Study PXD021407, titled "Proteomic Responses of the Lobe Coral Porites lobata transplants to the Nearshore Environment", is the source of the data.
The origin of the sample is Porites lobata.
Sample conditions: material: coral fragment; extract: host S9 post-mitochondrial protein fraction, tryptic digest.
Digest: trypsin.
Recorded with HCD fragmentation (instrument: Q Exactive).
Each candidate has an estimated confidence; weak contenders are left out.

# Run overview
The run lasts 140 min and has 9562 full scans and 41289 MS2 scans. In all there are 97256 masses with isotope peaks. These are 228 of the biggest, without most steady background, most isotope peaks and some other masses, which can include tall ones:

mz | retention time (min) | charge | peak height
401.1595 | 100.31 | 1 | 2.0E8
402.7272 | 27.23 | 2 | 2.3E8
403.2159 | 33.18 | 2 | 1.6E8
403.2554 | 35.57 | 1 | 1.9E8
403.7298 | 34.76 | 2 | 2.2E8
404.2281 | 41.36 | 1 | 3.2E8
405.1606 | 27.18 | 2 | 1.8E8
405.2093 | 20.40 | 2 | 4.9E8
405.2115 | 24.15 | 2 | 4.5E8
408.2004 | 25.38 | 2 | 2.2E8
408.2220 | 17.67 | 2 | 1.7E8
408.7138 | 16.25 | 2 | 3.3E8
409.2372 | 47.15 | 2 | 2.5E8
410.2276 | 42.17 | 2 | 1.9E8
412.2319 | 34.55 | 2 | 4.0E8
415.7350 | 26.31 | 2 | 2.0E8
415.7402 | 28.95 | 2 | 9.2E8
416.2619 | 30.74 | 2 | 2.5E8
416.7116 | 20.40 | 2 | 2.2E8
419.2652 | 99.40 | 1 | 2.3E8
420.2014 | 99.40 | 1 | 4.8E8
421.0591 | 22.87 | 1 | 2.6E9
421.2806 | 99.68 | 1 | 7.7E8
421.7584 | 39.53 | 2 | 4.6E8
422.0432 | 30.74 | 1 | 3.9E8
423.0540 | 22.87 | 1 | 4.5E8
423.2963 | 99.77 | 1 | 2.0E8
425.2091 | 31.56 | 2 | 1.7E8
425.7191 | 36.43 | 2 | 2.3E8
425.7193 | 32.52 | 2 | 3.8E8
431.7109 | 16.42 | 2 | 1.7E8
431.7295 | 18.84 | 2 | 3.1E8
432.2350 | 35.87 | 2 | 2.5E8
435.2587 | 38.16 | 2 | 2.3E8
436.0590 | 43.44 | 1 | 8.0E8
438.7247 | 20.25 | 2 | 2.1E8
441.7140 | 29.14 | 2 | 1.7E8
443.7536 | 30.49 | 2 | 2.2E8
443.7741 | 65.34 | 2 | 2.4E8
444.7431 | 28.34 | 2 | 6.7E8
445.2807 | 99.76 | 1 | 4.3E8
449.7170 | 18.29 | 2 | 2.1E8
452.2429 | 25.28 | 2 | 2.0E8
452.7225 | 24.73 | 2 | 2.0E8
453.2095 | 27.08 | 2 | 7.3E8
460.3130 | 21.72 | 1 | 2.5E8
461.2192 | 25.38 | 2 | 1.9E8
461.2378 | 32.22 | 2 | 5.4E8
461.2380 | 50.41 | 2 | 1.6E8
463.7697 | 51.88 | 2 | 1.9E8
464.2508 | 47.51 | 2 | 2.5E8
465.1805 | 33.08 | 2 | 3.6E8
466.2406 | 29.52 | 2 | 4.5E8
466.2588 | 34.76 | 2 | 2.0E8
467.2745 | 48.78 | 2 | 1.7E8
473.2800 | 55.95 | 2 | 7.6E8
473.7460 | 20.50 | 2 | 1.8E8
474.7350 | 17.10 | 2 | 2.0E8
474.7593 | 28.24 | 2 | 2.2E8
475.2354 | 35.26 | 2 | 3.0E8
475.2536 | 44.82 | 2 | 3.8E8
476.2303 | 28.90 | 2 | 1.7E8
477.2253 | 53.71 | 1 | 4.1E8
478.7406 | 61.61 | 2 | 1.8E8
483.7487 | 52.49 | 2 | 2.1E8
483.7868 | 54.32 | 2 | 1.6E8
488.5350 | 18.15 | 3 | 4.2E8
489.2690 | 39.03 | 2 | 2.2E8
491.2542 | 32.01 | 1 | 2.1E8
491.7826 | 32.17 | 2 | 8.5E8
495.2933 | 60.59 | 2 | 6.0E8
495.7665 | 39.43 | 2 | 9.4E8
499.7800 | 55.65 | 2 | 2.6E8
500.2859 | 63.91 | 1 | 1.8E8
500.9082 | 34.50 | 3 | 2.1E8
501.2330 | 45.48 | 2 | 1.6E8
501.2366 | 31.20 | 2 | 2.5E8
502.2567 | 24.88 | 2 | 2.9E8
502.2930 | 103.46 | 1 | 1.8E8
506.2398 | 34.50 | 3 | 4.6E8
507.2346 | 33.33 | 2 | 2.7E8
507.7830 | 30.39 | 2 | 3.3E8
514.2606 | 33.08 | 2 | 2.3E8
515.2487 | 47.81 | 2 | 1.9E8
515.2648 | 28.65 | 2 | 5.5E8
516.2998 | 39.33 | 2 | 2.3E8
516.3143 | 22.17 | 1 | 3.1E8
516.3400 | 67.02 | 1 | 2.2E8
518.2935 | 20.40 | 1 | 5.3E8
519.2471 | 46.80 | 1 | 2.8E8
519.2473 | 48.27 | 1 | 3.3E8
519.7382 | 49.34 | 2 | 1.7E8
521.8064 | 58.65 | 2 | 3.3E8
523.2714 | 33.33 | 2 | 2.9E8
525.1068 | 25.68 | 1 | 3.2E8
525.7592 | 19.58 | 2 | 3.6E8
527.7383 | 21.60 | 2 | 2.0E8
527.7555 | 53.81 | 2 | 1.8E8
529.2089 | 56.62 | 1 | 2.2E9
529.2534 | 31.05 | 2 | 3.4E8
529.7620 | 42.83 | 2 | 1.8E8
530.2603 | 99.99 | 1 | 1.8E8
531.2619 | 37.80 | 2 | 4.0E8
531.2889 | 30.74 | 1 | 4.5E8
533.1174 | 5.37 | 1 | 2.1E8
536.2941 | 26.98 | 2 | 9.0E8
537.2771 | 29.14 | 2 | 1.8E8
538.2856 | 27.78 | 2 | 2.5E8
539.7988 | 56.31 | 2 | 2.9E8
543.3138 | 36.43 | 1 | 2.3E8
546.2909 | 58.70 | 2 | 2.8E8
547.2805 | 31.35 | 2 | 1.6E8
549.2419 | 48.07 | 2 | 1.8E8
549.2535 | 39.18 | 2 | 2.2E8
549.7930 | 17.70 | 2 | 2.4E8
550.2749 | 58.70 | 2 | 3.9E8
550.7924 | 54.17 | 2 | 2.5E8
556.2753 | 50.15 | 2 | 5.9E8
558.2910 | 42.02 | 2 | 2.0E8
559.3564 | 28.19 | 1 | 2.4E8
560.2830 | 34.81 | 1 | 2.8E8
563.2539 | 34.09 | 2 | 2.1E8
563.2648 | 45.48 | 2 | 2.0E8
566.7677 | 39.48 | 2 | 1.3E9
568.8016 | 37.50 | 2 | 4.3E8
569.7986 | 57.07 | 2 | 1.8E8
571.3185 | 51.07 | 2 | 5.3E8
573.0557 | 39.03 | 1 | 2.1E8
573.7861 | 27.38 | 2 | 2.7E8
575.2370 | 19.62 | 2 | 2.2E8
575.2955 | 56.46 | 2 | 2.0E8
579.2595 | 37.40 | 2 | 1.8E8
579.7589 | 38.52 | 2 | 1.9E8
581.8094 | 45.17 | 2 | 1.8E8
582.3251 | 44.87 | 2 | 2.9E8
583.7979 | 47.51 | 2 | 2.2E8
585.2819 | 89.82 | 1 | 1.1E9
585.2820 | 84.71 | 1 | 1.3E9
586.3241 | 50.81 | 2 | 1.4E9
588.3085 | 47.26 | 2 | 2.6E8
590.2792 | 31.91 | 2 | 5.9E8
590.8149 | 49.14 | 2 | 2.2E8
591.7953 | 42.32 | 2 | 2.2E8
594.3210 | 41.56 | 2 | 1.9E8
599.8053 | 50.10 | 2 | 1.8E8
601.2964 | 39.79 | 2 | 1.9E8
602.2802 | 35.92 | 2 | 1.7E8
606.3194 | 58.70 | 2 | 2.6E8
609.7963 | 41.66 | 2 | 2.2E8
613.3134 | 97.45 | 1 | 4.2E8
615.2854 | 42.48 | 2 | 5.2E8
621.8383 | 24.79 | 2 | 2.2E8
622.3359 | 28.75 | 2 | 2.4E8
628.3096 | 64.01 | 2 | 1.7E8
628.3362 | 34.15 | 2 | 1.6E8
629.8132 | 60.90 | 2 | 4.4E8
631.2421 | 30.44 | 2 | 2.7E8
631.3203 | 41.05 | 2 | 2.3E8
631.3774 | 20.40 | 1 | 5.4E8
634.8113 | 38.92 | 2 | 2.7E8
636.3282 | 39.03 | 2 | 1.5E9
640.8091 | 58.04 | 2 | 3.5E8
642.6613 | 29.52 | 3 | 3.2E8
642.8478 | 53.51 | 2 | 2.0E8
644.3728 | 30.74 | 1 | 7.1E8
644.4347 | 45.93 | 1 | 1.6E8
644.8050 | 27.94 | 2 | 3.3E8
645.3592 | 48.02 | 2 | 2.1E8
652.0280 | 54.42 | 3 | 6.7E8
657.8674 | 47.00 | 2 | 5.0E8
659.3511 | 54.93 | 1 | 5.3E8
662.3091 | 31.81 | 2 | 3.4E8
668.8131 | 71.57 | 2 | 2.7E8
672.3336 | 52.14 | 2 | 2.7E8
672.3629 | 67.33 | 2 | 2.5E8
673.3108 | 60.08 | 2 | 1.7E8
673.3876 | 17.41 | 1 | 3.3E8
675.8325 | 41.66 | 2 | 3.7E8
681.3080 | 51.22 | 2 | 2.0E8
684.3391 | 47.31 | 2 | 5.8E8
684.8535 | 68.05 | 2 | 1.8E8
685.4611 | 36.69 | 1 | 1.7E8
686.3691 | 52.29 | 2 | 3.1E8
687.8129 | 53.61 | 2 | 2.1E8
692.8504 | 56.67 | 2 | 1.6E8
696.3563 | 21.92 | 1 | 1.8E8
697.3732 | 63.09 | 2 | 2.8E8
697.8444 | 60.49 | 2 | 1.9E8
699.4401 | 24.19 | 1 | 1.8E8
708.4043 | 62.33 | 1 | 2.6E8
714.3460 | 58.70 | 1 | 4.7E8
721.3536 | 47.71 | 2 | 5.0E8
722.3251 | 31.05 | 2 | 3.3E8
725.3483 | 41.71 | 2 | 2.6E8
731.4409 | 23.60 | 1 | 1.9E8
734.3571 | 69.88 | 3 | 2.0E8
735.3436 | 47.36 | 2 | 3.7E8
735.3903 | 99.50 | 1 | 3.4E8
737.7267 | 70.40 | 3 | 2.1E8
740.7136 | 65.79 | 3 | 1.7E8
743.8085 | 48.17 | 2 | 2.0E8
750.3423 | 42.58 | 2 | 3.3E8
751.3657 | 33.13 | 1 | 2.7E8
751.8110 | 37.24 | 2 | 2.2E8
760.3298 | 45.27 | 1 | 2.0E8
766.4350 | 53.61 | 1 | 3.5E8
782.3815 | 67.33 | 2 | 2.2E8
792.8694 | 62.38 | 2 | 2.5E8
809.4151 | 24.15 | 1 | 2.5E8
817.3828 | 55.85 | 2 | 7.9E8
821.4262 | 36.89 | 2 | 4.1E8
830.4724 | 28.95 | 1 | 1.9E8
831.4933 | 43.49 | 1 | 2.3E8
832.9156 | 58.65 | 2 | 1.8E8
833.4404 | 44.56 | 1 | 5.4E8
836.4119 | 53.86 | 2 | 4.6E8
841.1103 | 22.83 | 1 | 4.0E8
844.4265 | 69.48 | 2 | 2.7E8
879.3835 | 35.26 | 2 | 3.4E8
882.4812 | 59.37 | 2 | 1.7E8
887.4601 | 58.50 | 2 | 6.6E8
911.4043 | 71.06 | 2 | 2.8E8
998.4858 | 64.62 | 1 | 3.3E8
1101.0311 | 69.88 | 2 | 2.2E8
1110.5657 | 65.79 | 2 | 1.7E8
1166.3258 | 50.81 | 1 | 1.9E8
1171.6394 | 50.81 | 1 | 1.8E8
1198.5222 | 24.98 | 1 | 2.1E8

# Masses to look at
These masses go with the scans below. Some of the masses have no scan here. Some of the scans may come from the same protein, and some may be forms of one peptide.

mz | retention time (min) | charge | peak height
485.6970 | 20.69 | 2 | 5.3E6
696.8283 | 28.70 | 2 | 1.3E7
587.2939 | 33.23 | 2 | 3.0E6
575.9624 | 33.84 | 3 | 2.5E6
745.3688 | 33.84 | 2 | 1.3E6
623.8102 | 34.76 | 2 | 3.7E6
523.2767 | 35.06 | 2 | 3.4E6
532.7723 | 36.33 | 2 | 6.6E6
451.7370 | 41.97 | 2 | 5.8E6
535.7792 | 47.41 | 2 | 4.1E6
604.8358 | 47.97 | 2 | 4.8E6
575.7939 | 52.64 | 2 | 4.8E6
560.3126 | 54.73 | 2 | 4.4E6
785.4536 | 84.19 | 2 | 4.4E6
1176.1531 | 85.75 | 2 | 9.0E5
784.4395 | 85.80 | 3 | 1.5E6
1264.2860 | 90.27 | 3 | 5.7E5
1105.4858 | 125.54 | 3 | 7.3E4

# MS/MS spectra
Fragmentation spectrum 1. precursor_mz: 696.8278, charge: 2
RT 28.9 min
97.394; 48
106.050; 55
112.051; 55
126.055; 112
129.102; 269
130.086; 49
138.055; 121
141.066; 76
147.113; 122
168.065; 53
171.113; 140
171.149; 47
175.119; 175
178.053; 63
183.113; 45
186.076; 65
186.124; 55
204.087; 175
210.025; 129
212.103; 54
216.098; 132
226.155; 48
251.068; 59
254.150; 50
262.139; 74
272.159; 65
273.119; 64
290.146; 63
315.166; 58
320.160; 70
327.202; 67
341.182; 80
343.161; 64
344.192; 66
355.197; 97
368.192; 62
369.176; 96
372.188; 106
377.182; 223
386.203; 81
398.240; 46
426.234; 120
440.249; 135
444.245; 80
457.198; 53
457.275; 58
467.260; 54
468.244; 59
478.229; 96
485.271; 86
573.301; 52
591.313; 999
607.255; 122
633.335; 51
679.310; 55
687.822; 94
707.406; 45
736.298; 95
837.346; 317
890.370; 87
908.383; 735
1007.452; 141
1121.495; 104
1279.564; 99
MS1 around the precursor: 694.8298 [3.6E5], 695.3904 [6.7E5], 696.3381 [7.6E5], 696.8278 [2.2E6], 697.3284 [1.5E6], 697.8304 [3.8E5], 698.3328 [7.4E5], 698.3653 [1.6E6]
Possible identities:
#1 IGTNVATESEEDK (0.99)
Source protein: CHAT domain-containing protein (PLOB_00048571, A0ABN8PV89)
Peak annotations: 129.102 [y1-H2O]; 130.086 [y1-NH3]; 147.113 [y1]; 171.113 [b2]; 254.150 [b3-H2O]; 262.139 [y2]; 272.159 [b3]; 273.119 [internal GTN]; 315.166 [internal TNV]; 368.192 [b4-H2O]; 369.176 [b4-NH3]; 372.188 [internal GTNV]; 386.203 [b4]; 457.275 [a5]; 467.260 [b5-H2O]; 468.244 [b5-NH3]; 485.271 [b5]; 607.255 [y5]; 687.822 [prec-H2O(2+)]; 736.298 [y6]; 837.346 [y7]; 890.370 [y8-H2O]; 908.383 [y8]; 1007.452 [y9]; 1121.495 [y10]; 1279.564 [y12]

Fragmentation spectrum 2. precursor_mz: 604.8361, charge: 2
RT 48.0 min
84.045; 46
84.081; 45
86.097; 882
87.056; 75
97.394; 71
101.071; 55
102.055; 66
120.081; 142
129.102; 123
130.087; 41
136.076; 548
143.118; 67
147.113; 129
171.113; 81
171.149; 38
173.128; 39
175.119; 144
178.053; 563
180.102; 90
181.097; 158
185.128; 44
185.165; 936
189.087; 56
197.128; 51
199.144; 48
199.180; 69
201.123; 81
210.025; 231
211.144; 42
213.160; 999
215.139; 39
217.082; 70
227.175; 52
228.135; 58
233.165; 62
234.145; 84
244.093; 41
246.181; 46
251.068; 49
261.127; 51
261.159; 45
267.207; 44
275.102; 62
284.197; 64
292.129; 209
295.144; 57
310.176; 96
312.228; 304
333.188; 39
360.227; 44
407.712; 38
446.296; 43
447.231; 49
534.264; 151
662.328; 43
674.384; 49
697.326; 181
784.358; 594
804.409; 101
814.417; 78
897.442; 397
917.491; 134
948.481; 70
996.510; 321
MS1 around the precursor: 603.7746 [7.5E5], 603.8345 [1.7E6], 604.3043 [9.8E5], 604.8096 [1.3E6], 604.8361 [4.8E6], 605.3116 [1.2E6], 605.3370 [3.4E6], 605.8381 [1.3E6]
Possible identities:
#1 LVVLSYSNSAR (0.99)
Source protein: CHAT domain-containing protein (PLOB_00048571, A0ABN8PV89)
Peak annotations: 86.097 [imm. L/I]; 87.056 [imm. N]; 136.076 [imm. Y]; 171.149 [internal VV-CO]; 173.128 [internal LS-CO]; 175.119 [y1]; 185.165 [a2]; 199.144 [internal VV]; 201.123 [internal LS]; 213.160 [b2]; 312.228 [b3]; 333.188 [y3]; 447.231 [y4]; 534.264 [y5]; 697.326 [y6]; 784.358 [y7]; 897.442 [y8]; 996.510 [y9]

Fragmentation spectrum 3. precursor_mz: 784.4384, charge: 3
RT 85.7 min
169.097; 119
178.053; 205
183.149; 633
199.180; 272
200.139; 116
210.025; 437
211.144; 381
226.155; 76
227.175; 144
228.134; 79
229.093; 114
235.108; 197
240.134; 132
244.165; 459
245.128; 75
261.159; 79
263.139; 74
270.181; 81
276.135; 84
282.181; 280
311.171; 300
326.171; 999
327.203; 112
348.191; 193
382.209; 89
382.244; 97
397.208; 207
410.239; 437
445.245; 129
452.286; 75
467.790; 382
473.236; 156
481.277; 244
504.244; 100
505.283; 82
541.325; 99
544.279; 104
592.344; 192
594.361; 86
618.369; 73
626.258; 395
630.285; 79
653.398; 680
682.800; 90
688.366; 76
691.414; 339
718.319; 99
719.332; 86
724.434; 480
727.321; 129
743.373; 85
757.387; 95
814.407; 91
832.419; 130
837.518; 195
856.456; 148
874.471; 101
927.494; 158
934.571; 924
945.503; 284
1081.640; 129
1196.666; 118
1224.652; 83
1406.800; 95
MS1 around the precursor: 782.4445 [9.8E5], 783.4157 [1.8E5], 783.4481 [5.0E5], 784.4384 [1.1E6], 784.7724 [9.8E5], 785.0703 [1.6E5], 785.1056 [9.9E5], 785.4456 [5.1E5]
Possible identities:
#1 IIGFADASVAPIDFPIAPAAAVPK (0.90)
Source protein: acetyl-CoA C-acetyltransferase (PLOB_00049187, A0ABN8PX02)
Peak annotations: 199.180 [a2]; 226.155 [y2-H2O]; 227.175 [b2]; 240.134 [internal APA]; 244.165 [y2]; 276.135 [internal GFA]; 282.181 [internal API]; 311.171 [internal APAA]; 326.171 [internal PID]; 327.203 [y7(2+)]; 397.208 [internal APID]; 410.239 [internal PAAAV]; 467.790 [y10(2+)]; 473.236 [internal PIDF]; 541.325 [y11(2+)]; 653.398 [y7]; 688.366 [b7]; 724.434 [y8]; 757.387 [b8-H2O]; 837.518 [y9]; 856.456 [b9-H2O]; 874.471 [b9]; 927.494 [b10-H2O]; 934.571 [y10]; 945.503 [b10]; 1081.640 [y11]; 1196.666 [y12]; 1406.800 [y14]

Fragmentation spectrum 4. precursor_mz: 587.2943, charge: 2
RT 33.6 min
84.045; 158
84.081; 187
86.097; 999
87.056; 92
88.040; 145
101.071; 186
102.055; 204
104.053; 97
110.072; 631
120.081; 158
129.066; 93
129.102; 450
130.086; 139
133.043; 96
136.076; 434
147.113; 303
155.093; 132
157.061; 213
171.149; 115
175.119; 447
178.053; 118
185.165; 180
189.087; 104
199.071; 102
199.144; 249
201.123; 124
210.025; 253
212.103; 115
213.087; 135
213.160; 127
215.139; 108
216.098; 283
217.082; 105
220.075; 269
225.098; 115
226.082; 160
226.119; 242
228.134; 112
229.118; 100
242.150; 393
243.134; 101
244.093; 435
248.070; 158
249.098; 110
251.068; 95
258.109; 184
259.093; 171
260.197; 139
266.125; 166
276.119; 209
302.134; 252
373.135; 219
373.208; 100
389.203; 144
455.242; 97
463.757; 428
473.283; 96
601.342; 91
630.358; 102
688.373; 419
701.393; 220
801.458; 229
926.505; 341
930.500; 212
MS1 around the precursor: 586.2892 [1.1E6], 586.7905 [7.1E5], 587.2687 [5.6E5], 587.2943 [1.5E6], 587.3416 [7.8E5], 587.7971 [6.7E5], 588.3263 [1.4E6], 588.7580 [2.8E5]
Possible identities:
#1 NEELSQANIR (0.85)
Source protein: Dynactin subunit 1 (PLOB_00025639, A0ABN8NPF8)
Peak annotations: 84.045 [imm. E-H2O]; 86.097 [imm. L/I]; 87.056 [a1]; 101.071 [imm. Q]; 102.055 [imm. E]; 175.119 [y1]; 216.098 [a2]; 226.082 [b2-H2O]; 244.093 [b2]; 373.135 [b3]; 473.283 [y4]; 601.342 [y5]; 688.373 [y6]; 801.458 [y7]; 930.500 [y8]

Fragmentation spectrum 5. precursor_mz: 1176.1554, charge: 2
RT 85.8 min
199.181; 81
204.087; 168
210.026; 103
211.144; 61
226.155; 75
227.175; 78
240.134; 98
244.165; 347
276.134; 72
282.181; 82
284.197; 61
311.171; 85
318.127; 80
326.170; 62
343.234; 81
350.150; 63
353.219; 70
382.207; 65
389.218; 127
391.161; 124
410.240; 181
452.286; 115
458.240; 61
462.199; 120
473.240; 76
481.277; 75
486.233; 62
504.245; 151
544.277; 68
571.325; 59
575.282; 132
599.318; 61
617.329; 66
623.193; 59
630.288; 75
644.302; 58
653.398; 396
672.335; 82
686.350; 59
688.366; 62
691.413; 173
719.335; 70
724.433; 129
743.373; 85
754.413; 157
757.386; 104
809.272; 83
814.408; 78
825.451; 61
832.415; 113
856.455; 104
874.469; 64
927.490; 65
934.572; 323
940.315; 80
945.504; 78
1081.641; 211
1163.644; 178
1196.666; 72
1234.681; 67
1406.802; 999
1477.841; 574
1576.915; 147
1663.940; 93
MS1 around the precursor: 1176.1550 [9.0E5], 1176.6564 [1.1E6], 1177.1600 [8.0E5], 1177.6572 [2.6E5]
Same neutral mass as scan 3, in a different charge state and at about the same time. Recurring here: scan 3's b10, y2, y7, y8, y10, y11, y12 and y14.
Possible identities:
#1 IIGFADASVAPIDFPIAPAAAVPK (0.99)
Source protein: acetyl-CoA C-acetyltransferase (PLOB_00049187, A0ABN8PX02)
Peak annotations: 199.181 [a2]; 211.144 [internal PI]; 226.155 [y2-H2O]; 227.175 [b2]; 240.134 [internal APA]; 244.165 [y2]; 276.134 [internal GFA]; 282.181 [internal API]; 284.197 [b3]; 311.171 [internal APAA]; 326.170 [internal PID]; 343.234 [y3]; 353.219 [internal IAPA]; 389.218 [internal IGFA]; 391.161 [internal GFAD]; 410.240 [internal PAAAV]; 473.240 [internal PIDF]; 599.318 [b6-H2O]; 617.329 [b6]; 653.398 [y7]; 688.366 [b7]; 724.433 [y8]; 757.386 [b8-H2O]; 856.455 [b9-H2O]; 874.469 [b9]; 927.490 [b10-H2O]; 934.572 [y10]; 945.504 [b10]; 1081.641 [y11]; 1196.666 [y12]; 1406.802 [y14]; 1477.841 [y15]; 1576.915 [y16]; 1663.940 [y17]

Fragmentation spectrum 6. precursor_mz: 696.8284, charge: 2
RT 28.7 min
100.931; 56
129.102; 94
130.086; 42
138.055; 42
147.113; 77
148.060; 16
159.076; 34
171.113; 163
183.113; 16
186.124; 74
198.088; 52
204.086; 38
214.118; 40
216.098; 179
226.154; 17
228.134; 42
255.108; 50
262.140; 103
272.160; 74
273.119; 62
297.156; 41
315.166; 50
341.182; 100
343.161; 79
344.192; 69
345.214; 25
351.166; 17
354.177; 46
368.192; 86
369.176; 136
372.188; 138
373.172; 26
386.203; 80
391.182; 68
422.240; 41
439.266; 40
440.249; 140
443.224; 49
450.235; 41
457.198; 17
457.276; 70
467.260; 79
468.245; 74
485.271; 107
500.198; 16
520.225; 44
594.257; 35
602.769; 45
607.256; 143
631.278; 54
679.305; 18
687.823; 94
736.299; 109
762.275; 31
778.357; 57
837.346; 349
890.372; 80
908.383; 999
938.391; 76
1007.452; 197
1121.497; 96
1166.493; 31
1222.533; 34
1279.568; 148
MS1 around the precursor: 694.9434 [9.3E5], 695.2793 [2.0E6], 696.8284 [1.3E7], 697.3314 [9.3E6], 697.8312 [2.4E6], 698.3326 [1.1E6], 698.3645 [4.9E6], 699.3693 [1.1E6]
The same precursor as scan 1 and at about the same time. Shared peaks include scan 1's y2, y5, y6, y7, y8, y9, y10 and y12.
Possible identities:
#1 IGTNVATESEEDK (0.99)
Source protein: CHAT domain-containing protein (PLOB_00048571, A0ABN8PV89)
Peak annotations: 129.102 [y1-H2O]; 130.086 [y1-NH3]; 147.113 [y1]; 159.076 [internal GT]; 171.113 [b2]; 186.124 [internal NV-CO]; 198.088 [internal TN-H2O]; 214.118 [internal NV]; 216.098 [internal TN]; 255.108 [internal GTN-H2O]; 262.140 [y2]; 272.160 [b3]; 273.119 [internal GTN]; 297.156 [internal TNV-H2O]; 315.166 [internal TNV]; 368.192 [b4-H2O]; 369.176 [b4-NH3]; 372.188 [internal GTNV]; 373.172 [y3-H2O]; 386.203 [b4]; 391.182 [y3]; 457.276 [a5]; 467.260 [b5-H2O]; 468.245 [b5-NH3]; 485.271 [b5]; 520.225 [y4]; 602.769 [y11-H2O(2+)]; 607.256 [y5]; 631.278 [y12-H2O(2+)]; 687.823 [prec-H2O(2+)]; 736.299 [y6]; 837.346 [y7]; 890.372 [y8-H2O]; 908.383 [y8]; 1007.452 [y9]; 1121.497 [y10]; 1222.533 [y11]; 1279.568 [y12]

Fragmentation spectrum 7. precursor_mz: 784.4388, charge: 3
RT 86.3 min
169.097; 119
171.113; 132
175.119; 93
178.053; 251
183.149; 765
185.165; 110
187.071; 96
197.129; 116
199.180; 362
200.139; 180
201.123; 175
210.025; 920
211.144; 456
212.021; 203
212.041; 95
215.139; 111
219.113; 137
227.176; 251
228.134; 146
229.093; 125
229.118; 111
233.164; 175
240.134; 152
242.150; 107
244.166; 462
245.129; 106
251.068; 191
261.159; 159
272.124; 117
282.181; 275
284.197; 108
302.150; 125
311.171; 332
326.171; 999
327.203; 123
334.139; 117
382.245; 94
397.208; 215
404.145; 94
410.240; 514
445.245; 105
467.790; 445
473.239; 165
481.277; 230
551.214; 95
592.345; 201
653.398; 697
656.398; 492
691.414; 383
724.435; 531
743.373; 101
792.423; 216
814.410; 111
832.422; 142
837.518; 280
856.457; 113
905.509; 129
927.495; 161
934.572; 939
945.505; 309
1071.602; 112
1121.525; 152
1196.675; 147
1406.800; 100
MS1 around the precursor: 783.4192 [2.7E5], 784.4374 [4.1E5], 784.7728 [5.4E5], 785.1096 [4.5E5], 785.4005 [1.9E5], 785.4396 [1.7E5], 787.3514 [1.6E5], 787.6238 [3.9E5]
The same precursor as scan 3. Recurring here: that scan's y7, y7(2+), y8, y9, y10, y10(2+), y12 and y14.
Possible identities:
#1 IIGFADASVAPIDFPIAPAAAVPK (0.90)
Source protein: acetyl-CoA C-acetyltransferase (PLOB_00049187, A0ABN8PX02)
Peak annotations: 199.180 [a2]; 227.176 [b2]; 240.134 [internal APA]; 242.150 [internal AAV]; 244.166 [y2]; 282.181 [internal API]; 284.197 [b3]; 311.171 [internal APAA]; 326.171 [internal PID]; 327.203 [y7(2+)]; 334.139 [internal FAD]; 397.208 [internal APID]; 410.240 [internal PAAAV]; 467.790 [y10(2+)]; 473.239 [internal PIDF]; 653.398 [y7]; 724.435 [y8]; 837.518 [y9]; 856.457 [b9-H2O]; 927.495 [b10-H2O]; 934.572 [y10]; 945.505 [b10]; 1196.675 [y12]; 1406.800 [y14]

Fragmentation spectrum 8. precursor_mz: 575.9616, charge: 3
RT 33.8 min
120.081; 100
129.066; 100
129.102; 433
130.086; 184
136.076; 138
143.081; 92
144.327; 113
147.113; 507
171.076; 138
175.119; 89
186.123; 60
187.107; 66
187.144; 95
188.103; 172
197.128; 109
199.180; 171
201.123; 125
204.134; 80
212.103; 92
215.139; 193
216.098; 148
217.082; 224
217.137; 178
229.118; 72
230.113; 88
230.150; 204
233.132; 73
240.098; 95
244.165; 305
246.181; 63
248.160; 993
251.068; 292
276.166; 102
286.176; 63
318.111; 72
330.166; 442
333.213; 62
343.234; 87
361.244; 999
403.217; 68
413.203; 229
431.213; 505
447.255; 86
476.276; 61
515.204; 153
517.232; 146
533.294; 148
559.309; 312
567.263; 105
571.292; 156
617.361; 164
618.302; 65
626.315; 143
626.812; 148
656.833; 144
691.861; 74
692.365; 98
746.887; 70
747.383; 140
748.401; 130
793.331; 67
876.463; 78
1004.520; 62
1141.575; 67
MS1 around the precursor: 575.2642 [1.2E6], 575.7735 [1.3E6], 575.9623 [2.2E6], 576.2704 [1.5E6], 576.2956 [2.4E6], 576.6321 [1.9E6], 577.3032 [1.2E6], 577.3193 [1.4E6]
Possible identities:
#1 NTQIQHQQMGINSVK (0.99)
Source protein: Uncharacterized protein (PLOB_00040676, A0ABN8SFD6)
Peak annotations: 129.102 [y1-H2O]; 130.086 [y1-NH3]; 147.113 [y1]; 188.103 [a2]; 216.098 [b2]; 246.181 [y2]; 333.213 [y3]; 447.255 [y4]; 571.292 [y10(2+)]; 617.361 [y6]; 626.315 [y11-H2O(2+)]; 626.812 [y11-NH3(2+)]; 691.861 [y12(2+)]; 692.365 [y12(2+) M+1]; 746.887 [y13-H2O(2+)]; 747.383 [y13-NH3(2+)]; 748.401 [y7]; 876.463 [y8]; 1004.520 [y9]; 1141.575 [y10]

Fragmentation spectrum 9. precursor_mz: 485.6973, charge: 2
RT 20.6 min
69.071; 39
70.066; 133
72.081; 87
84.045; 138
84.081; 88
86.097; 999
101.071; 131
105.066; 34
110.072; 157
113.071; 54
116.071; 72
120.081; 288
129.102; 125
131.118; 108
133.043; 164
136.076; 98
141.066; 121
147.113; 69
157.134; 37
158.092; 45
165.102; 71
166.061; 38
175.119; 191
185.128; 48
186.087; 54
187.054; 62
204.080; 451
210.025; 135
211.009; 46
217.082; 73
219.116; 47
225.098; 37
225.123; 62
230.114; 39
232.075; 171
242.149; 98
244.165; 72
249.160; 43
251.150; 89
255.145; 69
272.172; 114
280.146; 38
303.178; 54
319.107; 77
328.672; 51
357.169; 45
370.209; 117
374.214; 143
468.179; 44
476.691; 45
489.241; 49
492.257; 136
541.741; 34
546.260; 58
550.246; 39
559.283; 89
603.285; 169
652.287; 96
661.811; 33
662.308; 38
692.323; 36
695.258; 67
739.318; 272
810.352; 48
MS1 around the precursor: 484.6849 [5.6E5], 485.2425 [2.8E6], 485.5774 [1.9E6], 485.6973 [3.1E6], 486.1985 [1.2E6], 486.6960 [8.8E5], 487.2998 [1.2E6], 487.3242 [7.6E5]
Possible identities:
#1 C[+57.0215]ASC[+57.0215]GYPR (0.99)
Source protein: Ribosomal protein L37 (PLOB_00031058, A0ABN8MXX4)
Peak annotations: 70.066 [imm. P]; 133.043 [a1]; 136.076 [imm. Y]; 158.092 [y1-NH3]; 175.119 [y1]; 204.080 [a2]; 232.075 [b2]; 255.145 [y2-NH3]; 272.172 [y2]; 319.107 [b3]; 476.691 [prec-H2O(2+)]; 492.257 [y4]; 652.287 [y5]; 739.318 [y6]; 810.352 [y7]
Probably co-isolated: IQIHSGSQGGDAQR (3+, m/z 485.24): 242.149 [b2]; 303.178 [y2]; 374.214 [y3]; 489.241 [y4]; 546.260 [y5]; 603.285 [y6]

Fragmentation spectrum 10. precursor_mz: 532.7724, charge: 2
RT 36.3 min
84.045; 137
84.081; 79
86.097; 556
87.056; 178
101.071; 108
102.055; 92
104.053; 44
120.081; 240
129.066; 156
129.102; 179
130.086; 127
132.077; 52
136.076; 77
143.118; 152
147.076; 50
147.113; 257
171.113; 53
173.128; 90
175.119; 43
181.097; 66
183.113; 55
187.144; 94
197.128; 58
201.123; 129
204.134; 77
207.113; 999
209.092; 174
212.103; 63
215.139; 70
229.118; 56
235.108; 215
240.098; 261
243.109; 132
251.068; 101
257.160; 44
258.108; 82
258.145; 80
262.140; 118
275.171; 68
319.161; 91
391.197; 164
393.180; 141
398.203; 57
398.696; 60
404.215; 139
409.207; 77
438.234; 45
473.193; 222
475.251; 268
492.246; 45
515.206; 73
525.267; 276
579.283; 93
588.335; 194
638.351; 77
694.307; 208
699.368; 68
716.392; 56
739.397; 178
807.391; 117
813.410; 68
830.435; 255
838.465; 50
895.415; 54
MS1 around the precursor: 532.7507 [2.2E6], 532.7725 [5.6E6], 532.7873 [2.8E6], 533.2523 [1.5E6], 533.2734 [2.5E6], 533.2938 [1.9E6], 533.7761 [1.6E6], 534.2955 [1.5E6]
Possible identities:
#1 SFNQLAGAEK (0.99)
Source protein: CHAT domain-containing protein (PLOB_00048571, A0ABN8PV89)
Peak annotations: 84.045 [imm. E-H2O]; 84.081 [imm. K-NH3]; 86.097 [imm. L/I]; 87.056 [imm. N]; 101.071 [imm. Q]; 102.055 [imm. E]; 120.081 [imm. F]; 129.066 [internal AG]; 129.102 [y1-H2O]; 130.086 [y1-NH3]; 147.113 [y1]; 207.113 [a2]; 235.108 [b2]; 240.098 [internal GAE-H2O]; 243.109 [internal NQ]; 258.108 [internal GAE]; 258.145 [y2-H2O]; 404.215 [y4]; 475.251 [y5]; 588.335 [y6]; 699.368 [y7-NH3]; 716.392 [y7]; 813.410 [y8-NH3]; 830.435 [y8]

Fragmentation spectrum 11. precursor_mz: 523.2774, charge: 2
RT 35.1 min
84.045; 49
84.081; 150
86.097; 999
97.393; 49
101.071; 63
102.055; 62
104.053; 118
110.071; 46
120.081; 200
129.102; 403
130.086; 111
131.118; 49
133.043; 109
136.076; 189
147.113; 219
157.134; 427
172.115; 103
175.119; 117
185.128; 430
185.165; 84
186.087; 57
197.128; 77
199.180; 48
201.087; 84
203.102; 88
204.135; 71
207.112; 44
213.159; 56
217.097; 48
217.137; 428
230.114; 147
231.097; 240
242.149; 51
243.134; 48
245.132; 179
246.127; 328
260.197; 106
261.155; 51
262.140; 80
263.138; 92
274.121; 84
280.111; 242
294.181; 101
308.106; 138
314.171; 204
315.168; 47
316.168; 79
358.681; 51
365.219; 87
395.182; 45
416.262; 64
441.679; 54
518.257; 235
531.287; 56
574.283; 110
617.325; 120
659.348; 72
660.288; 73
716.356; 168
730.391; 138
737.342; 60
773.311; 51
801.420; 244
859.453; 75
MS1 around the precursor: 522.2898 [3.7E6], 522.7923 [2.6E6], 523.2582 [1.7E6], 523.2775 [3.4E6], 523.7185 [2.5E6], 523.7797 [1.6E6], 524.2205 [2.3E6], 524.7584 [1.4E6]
Possible identities:
#1 MLAAQDVAAR (0.90)
Source protein: Small subunit ribosomal protein 14 (PLOB_00009426, A0ABN8QTN0)
Peak annotations: 84.045 [imm. Q-NH3]; 86.097 [imm. L/I]; 101.071 [imm. Q]; 104.053 [imm. M]; 175.119 [y1]; 217.137 [a2]; 242.149 [internal VAA]; 245.132 [b2]; 316.168 [b3]; 416.262 [y4]; 531.287 [y5]; 659.348 [y6]; 730.391 [y7]; 801.420 [y8]

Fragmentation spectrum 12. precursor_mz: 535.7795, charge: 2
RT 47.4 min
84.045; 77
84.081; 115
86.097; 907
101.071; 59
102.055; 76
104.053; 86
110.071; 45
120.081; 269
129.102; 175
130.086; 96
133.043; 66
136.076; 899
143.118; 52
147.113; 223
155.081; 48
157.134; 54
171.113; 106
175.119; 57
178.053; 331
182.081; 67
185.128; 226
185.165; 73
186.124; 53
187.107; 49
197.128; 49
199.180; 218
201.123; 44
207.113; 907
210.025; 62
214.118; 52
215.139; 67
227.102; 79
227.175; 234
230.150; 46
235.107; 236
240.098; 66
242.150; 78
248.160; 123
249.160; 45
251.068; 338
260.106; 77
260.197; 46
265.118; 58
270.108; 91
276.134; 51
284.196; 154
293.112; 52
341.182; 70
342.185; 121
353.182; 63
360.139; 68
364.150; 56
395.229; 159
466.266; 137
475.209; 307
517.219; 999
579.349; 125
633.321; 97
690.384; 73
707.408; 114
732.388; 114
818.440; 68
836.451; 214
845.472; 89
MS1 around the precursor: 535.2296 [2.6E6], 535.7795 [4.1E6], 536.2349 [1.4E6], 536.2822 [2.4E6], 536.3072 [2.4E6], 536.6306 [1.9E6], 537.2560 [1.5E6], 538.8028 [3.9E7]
Possible identities:
#1 AYEQLAFTK (0.99)
Source protein: CHAT domain-containing protein (PLOB_00048571, A0ABN8PV89)
Peak annotations: 84.045 [imm. E-H2O]; 84.081 [imm. K-NH3]; 86.097 [imm. L/I]; 101.071 [imm. Q]; 102.055 [imm. E]; 120.081 [imm. F]; 129.102 [y1-H2O]; 130.086 [y1-NH3]; 136.076 [imm. Y]; 147.113 [y1]; 157.134 [internal LA-CO]; 185.128 [internal LA]; 207.113 [a2]; 230.150 [y2-H2O]; 235.107 [b2]; 242.150 [internal QL]; 248.160 [y2]; 265.118 [internal YE-CO]; 293.112 [internal YE]; 364.150 [b3]; 395.229 [y3]; 466.266 [y4]; 579.349 [y5]; 690.384 [y6-NH3]; 707.408 [y6]; 818.440 [y7-H2O]; 836.451 [y7]

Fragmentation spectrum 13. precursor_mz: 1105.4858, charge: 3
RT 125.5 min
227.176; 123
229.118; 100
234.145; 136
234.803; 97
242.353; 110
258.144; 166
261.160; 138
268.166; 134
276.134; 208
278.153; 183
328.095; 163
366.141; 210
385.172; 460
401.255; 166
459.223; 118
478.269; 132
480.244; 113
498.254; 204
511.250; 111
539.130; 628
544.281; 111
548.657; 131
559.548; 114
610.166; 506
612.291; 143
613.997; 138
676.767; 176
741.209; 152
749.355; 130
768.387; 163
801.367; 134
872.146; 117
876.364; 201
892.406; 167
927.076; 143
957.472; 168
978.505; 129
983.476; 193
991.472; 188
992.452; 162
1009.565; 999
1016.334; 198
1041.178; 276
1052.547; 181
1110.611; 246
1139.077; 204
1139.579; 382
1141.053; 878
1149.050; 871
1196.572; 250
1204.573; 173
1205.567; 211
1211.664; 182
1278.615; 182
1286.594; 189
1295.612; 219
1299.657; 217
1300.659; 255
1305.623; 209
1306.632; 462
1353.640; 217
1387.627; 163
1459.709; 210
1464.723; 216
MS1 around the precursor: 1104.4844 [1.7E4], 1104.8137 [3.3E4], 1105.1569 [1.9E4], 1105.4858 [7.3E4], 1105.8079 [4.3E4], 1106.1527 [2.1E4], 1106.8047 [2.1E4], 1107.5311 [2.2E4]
Possible identities: no reliable match

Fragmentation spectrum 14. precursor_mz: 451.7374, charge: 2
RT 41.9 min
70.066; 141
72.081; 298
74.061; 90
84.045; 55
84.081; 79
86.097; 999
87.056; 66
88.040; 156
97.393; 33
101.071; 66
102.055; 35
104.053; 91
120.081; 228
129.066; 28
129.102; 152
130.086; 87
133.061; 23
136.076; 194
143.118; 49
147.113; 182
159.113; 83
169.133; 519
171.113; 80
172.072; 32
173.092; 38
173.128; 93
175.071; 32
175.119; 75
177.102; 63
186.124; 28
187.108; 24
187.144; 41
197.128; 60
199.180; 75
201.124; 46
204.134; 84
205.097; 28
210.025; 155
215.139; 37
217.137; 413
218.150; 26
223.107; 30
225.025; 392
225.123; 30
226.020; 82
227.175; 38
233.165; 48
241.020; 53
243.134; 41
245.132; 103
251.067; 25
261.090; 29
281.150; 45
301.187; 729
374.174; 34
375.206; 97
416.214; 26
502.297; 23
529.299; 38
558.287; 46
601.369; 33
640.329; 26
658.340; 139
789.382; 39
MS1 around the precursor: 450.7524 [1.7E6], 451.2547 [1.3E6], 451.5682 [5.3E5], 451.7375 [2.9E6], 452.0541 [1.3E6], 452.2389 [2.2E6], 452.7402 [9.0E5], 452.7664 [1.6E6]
Possible identities:
#1 LMELDPGK (0.99)
Source protein: acetyl-CoA C-acetyltransferase (PLOB_00049187, A0ABN8PX02)
Peak annotations: 70.066 [imm. P]; 84.045 [imm. E-H2O]; 84.081 [imm. K-NH3]; 86.097 [imm. L/I]; 88.040 [imm. D]; 102.055 [imm. E]; 104.053 [imm. M]; 129.102 [y1-H2O]; 130.086 [y1-NH3]; 147.113 [y1]; 186.124 [y2-H2O]; 187.108 [y2-NH3]; 204.134 [y2]; 215.139 [internal EL-CO]; 217.137 [a2]; 225.123 [internal EL-H2O]; 243.134 [internal EL]; 245.132 [b2]; 261.090 [internal ME]; 301.187 [y3]; 374.174 [b3]; 416.214 [y4]; 529.299 [y5]; 640.329 [y6-H2O]; 658.340 [y6]; 789.382 [y7]

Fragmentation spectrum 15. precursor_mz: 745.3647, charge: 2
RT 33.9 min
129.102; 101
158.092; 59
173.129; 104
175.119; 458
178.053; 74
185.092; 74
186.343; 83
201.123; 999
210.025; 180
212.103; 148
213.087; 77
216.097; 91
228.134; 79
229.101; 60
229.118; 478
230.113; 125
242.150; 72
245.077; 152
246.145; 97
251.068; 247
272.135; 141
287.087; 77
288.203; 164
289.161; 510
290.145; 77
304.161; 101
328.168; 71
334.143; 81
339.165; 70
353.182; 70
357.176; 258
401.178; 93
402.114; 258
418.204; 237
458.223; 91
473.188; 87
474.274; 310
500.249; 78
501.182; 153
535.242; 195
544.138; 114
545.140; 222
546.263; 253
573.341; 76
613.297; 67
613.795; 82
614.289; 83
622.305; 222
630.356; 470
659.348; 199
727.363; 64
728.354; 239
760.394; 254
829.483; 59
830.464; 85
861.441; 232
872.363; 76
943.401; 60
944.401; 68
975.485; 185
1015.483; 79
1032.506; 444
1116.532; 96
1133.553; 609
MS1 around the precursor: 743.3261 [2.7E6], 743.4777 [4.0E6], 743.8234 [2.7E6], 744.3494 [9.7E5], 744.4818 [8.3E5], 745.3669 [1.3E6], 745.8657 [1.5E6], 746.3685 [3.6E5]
Possible identities:
#1 DLQTGNTTLQNER (0.99)
Source protein: Dynactin subunit 1 (PLOB_00025639, A0ABN8NPF8)
Peak annotations: 158.092 [y1-NH3]; 175.119 [y1]; 201.123 [a2]; 212.103 [internal QT-H2O]; 216.097 [internal NT]; 229.118 [b2]; 230.113 [internal QT]; 242.150 [internal LQ]; 304.161 [y2]; 339.165 [b3-H2O]; 357.176 [b3]; 401.178 [y3-NH3]; 418.204 [y3]; 458.223 [b4]; 546.263 [y4]; 622.305 [y11-H2O(2+)]; 659.348 [y5]; 760.394 [y6]; 861.441 [y7]; 975.485 [y8]; 1015.483 [y9-NH3]; 1032.506 [y9]; 1116.532 [y10-NH3]; 1133.553 [y10]

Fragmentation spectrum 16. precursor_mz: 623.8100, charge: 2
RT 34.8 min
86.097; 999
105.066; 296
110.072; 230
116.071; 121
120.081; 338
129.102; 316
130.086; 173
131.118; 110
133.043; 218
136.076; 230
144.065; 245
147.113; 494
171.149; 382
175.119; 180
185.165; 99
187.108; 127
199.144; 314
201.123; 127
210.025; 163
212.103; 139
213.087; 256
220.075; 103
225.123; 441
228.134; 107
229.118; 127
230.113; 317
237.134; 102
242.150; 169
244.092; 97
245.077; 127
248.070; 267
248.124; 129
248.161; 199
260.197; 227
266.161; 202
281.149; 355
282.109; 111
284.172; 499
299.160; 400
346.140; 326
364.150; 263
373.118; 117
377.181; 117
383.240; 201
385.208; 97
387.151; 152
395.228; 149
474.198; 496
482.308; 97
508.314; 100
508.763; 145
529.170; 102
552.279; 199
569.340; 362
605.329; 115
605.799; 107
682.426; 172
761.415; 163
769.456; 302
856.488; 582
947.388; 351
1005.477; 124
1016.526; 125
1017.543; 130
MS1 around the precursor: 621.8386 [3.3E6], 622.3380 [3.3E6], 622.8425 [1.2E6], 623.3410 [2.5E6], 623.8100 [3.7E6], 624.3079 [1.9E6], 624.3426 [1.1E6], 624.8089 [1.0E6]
Possible identities:
#1 [+42.0106]-TSC[+57.0215]SSISVVHK (0.99)
Source protein: CHAT domain-containing protein (PLOB_00048571, A0ABN8PV89)
Peak annotations: 86.097 [imm. L/I]; 110.072 [imm. H]; 116.071 [a1]; 129.102 [y1-H2O]; 130.086 [y1-NH3]; 133.043 [imm. C(cam)]; 144.065 [b1]; 147.113 [y1]; 213.087 [b2-H2O]; 266.161 [y2-H2O]; 284.172 [y2]; 373.118 [b3-H2O]; 383.240 [y3]; 482.308 [y4]; 508.763 [y9(2+)]; 552.279 [y10(2+)]; 569.340 [y5]; 682.426 [y6]; 769.456 [y7]; 856.488 [y8]; 1016.526 [y9]

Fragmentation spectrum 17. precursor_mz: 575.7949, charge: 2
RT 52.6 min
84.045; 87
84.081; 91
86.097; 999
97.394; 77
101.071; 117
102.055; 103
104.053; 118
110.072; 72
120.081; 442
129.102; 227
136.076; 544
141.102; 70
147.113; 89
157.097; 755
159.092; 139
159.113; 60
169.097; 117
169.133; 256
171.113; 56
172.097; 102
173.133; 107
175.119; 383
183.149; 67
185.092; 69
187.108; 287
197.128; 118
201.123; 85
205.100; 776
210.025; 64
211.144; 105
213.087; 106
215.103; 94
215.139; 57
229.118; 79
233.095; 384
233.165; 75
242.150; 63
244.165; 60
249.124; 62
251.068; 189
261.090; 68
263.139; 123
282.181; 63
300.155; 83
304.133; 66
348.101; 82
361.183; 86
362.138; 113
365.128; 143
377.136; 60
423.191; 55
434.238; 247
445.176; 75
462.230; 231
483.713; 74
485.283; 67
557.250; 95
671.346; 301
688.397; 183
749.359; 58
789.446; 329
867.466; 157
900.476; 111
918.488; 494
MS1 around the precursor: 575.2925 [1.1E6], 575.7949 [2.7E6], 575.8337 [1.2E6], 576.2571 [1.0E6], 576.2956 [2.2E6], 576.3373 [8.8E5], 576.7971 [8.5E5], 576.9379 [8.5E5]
Possible identities:
#1 TMETLLTADR (0.99)
Source protein: CHAT domain-containing protein (PLOB_00048571, A0ABN8PV89)
Peak annotations: 84.045 [imm. E-H2O]; 86.097 [imm. L/I]; 102.055 [imm. E]; 104.053 [imm. M]; 175.119 [y1]; 197.128 [internal TL-H2O]; 205.100 [a2]; 215.139 [internal TL]; 233.095 [b2]; 261.090 [internal ME]; 361.183 [y3]; 362.138 [b3]; 445.176 [b4-H2O]; 462.230 [y4]; 671.346 [b6-H2O]; 688.397 [y6]; 789.446 [y7]; 900.476 [y8-H2O]; 918.488 [y8]

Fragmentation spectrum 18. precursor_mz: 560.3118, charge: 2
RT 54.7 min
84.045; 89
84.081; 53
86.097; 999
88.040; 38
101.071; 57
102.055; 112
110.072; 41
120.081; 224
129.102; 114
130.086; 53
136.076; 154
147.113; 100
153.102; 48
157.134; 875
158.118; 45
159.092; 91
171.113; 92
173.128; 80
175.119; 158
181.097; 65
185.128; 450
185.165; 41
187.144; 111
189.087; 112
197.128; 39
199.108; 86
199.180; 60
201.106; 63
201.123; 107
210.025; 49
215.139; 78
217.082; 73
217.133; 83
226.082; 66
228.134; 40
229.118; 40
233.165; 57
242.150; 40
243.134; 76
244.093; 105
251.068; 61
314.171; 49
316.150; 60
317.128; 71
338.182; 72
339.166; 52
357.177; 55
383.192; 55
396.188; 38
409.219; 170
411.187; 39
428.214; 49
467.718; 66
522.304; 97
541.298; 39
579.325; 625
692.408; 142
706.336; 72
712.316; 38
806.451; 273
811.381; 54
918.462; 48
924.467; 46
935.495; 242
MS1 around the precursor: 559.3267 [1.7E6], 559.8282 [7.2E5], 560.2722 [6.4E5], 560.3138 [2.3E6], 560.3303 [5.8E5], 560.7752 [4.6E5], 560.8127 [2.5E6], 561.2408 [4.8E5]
Possible identities:
#1 ALENLGLAYR (0.99)
Source protein: CHAT domain-containing protein (PLOB_00048571, A0ABN8PV89)
Peak annotations: 84.045 [imm. E-H2O]; 86.097 [imm. L/I]; 102.055 [imm. E]; 136.076 [imm. Y]; 157.134 [a2]; 171.113 [internal LG]; 175.119 [y1]; 185.128 [b2]; 215.139 [internal LE-CO]; 226.082 [internal EN-H2O]; 228.134 [internal NL]; 242.150 [internal GLA]; 243.134 [internal LE]; 244.093 [internal EN]; 314.171 [b3]; 338.182 [y2]; 339.166 [internal LEN-H2O]; 357.177 [internal LEN]; 409.219 [y3]; 411.187 [b4-NH3]; 428.214 [b4]; 522.304 [y4]; 541.298 [b5]; 579.325 [y5]; 692.408 [y6]; 806.451 [y7]; 918.462 [y8-NH3]; 935.495 [y8]

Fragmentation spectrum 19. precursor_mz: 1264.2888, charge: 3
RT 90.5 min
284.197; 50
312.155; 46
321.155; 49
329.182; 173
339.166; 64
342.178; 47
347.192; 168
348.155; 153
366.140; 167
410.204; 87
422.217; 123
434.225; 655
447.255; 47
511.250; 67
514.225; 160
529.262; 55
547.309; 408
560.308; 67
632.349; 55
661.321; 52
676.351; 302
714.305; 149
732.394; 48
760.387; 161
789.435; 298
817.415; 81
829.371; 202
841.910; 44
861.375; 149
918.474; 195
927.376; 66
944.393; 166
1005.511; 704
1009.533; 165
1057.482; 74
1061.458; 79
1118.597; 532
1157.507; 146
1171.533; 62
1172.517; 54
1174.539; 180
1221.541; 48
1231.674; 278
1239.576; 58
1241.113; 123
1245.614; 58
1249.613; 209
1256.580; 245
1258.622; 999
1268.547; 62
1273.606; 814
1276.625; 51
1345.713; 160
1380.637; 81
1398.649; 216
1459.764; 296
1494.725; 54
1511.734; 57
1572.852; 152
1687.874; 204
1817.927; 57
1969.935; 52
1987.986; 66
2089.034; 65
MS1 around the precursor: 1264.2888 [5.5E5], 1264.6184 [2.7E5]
Possible identities:
#1 LVAEFAEGENNVPGTTATGNEDLNNLLSELELSEAK selected as M+2 (0.99)
Source protein: CHAT domain-containing protein (PLOB_00048571, A0ABN8PV89)
Peak annotations: 284.197 [b3]; 329.182 [y3-H2O]; 342.178 [internal LNN]; 347.192 [y3]; 348.155 [internal AEF]; 434.225 [y4]; 529.262 [internal PGTTAT]; 547.309 [y5]; 560.308 [b5]; 676.351 [y6]; 732.394 [a7]; 760.387 [b7]; 789.435 [y7]; 817.415 [b8]; 918.474 [y8]; 1005.511 [y9]; 1118.597 [y10]; 1157.507 [b11-NH3]; 1174.539 [b11]; 1231.674 [y11]; 1245.614 [a12]; 1249.613 [y24-H2O(2+)]; 1256.580 [b12-NH3]; 1258.622 [y24(2+)]; 1273.606 [b12]; 1345.713 [y12]; 1459.764 [y13]; 1572.852 [y14]; 1687.874 [y15]; 1987.986 [y18]; 2089.034 [y19]

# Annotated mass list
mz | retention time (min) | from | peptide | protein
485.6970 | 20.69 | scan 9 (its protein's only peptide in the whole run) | C[+57.0215]ASC[+57.0215]GYPR | Ribosomal protein L37 (A0ABN8MXX4) (rests on one peptide)
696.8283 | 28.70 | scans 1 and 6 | IGTNVATESEEDK | CHAT domain-containing protein (A0ABN8PV89)
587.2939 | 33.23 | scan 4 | NEELSQANIR | Dynactin subunit 1 (A0ABN8NPF8)
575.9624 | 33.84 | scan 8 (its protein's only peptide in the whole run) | NTQIQHQQMGINSVK | Uncharacterized protein (A0ABN8SFD6) (rests on one peptide)
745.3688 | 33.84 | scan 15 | DLQTGNTTLQNER | Dynactin subunit 1 (A0ABN8NPF8)
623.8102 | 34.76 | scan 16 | [+42.0106]-TSC[+57.0215]SSISVVHK | CHAT domain-containing protein (A0ABN8PV89)
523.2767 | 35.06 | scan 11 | MLAAQDVAAR | Small subunit ribosomal protein 14 (A0ABN8QTN0)
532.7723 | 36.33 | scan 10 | SFNQLAGAEK | CHAT domain-containing protein (A0ABN8PV89)
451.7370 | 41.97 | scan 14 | LMELDPGK | acetyl-CoA C-acetyltransferase (A0ABN8PX02)
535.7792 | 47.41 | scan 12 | AYEQLAFTK | CHAT domain-containing protein (A0ABN8PV89)
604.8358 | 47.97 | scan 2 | LVVLSYSNSAR | CHAT domain-containing protein (A0ABN8PV89)
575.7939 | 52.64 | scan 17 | TMETLLTADR | CHAT domain-containing protein (A0ABN8PV89)
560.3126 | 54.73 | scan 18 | ALENLGLAYR | CHAT domain-containing protein (A0ABN8PV89)
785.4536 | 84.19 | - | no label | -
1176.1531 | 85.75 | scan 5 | IIGFADASVAPIDFPIAPAAAVPK | acetyl-CoA C-acetyltransferase (A0ABN8PX02)
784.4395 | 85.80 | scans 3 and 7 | IIGFADASVAPIDFPIAPAAAVPK | acetyl-CoA C-acetyltransferase (A0ABN8PX02)
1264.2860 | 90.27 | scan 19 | LVAEFAEGENNVPGTTATGNEDLNNLLSELELSEAK selected as M+2 | CHAT domain-containing protein (A0ABN8PV89)
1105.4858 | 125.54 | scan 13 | no label | -

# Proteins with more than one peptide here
- Scans 1, 2, 6, 10, 12, 16, 17, 18 and 19: 8 peptides of CHAT domain-containing protein (PLOB_00048571, A0ABN8PV89). These scans cover residues 2-25, 145-180, 232-241, 378-387, 467-475, 602-611 and 690-700 of its 791 residues.
- Scans 3, 5, 7 and 14: 2 peptides of acetyl-CoA C-acetyltransferase (PLOB_00049187, A0ABN8PX02). These scans cover residues 308-331 and 362-369 of its 423 residues.
- Scans 4 and 15: 2 peptides of Dynactin subunit 1 (PLOB_00025639, A0ABN8NPF8). These scans cover residues 368-380 and 935-944 of its 1278 residues.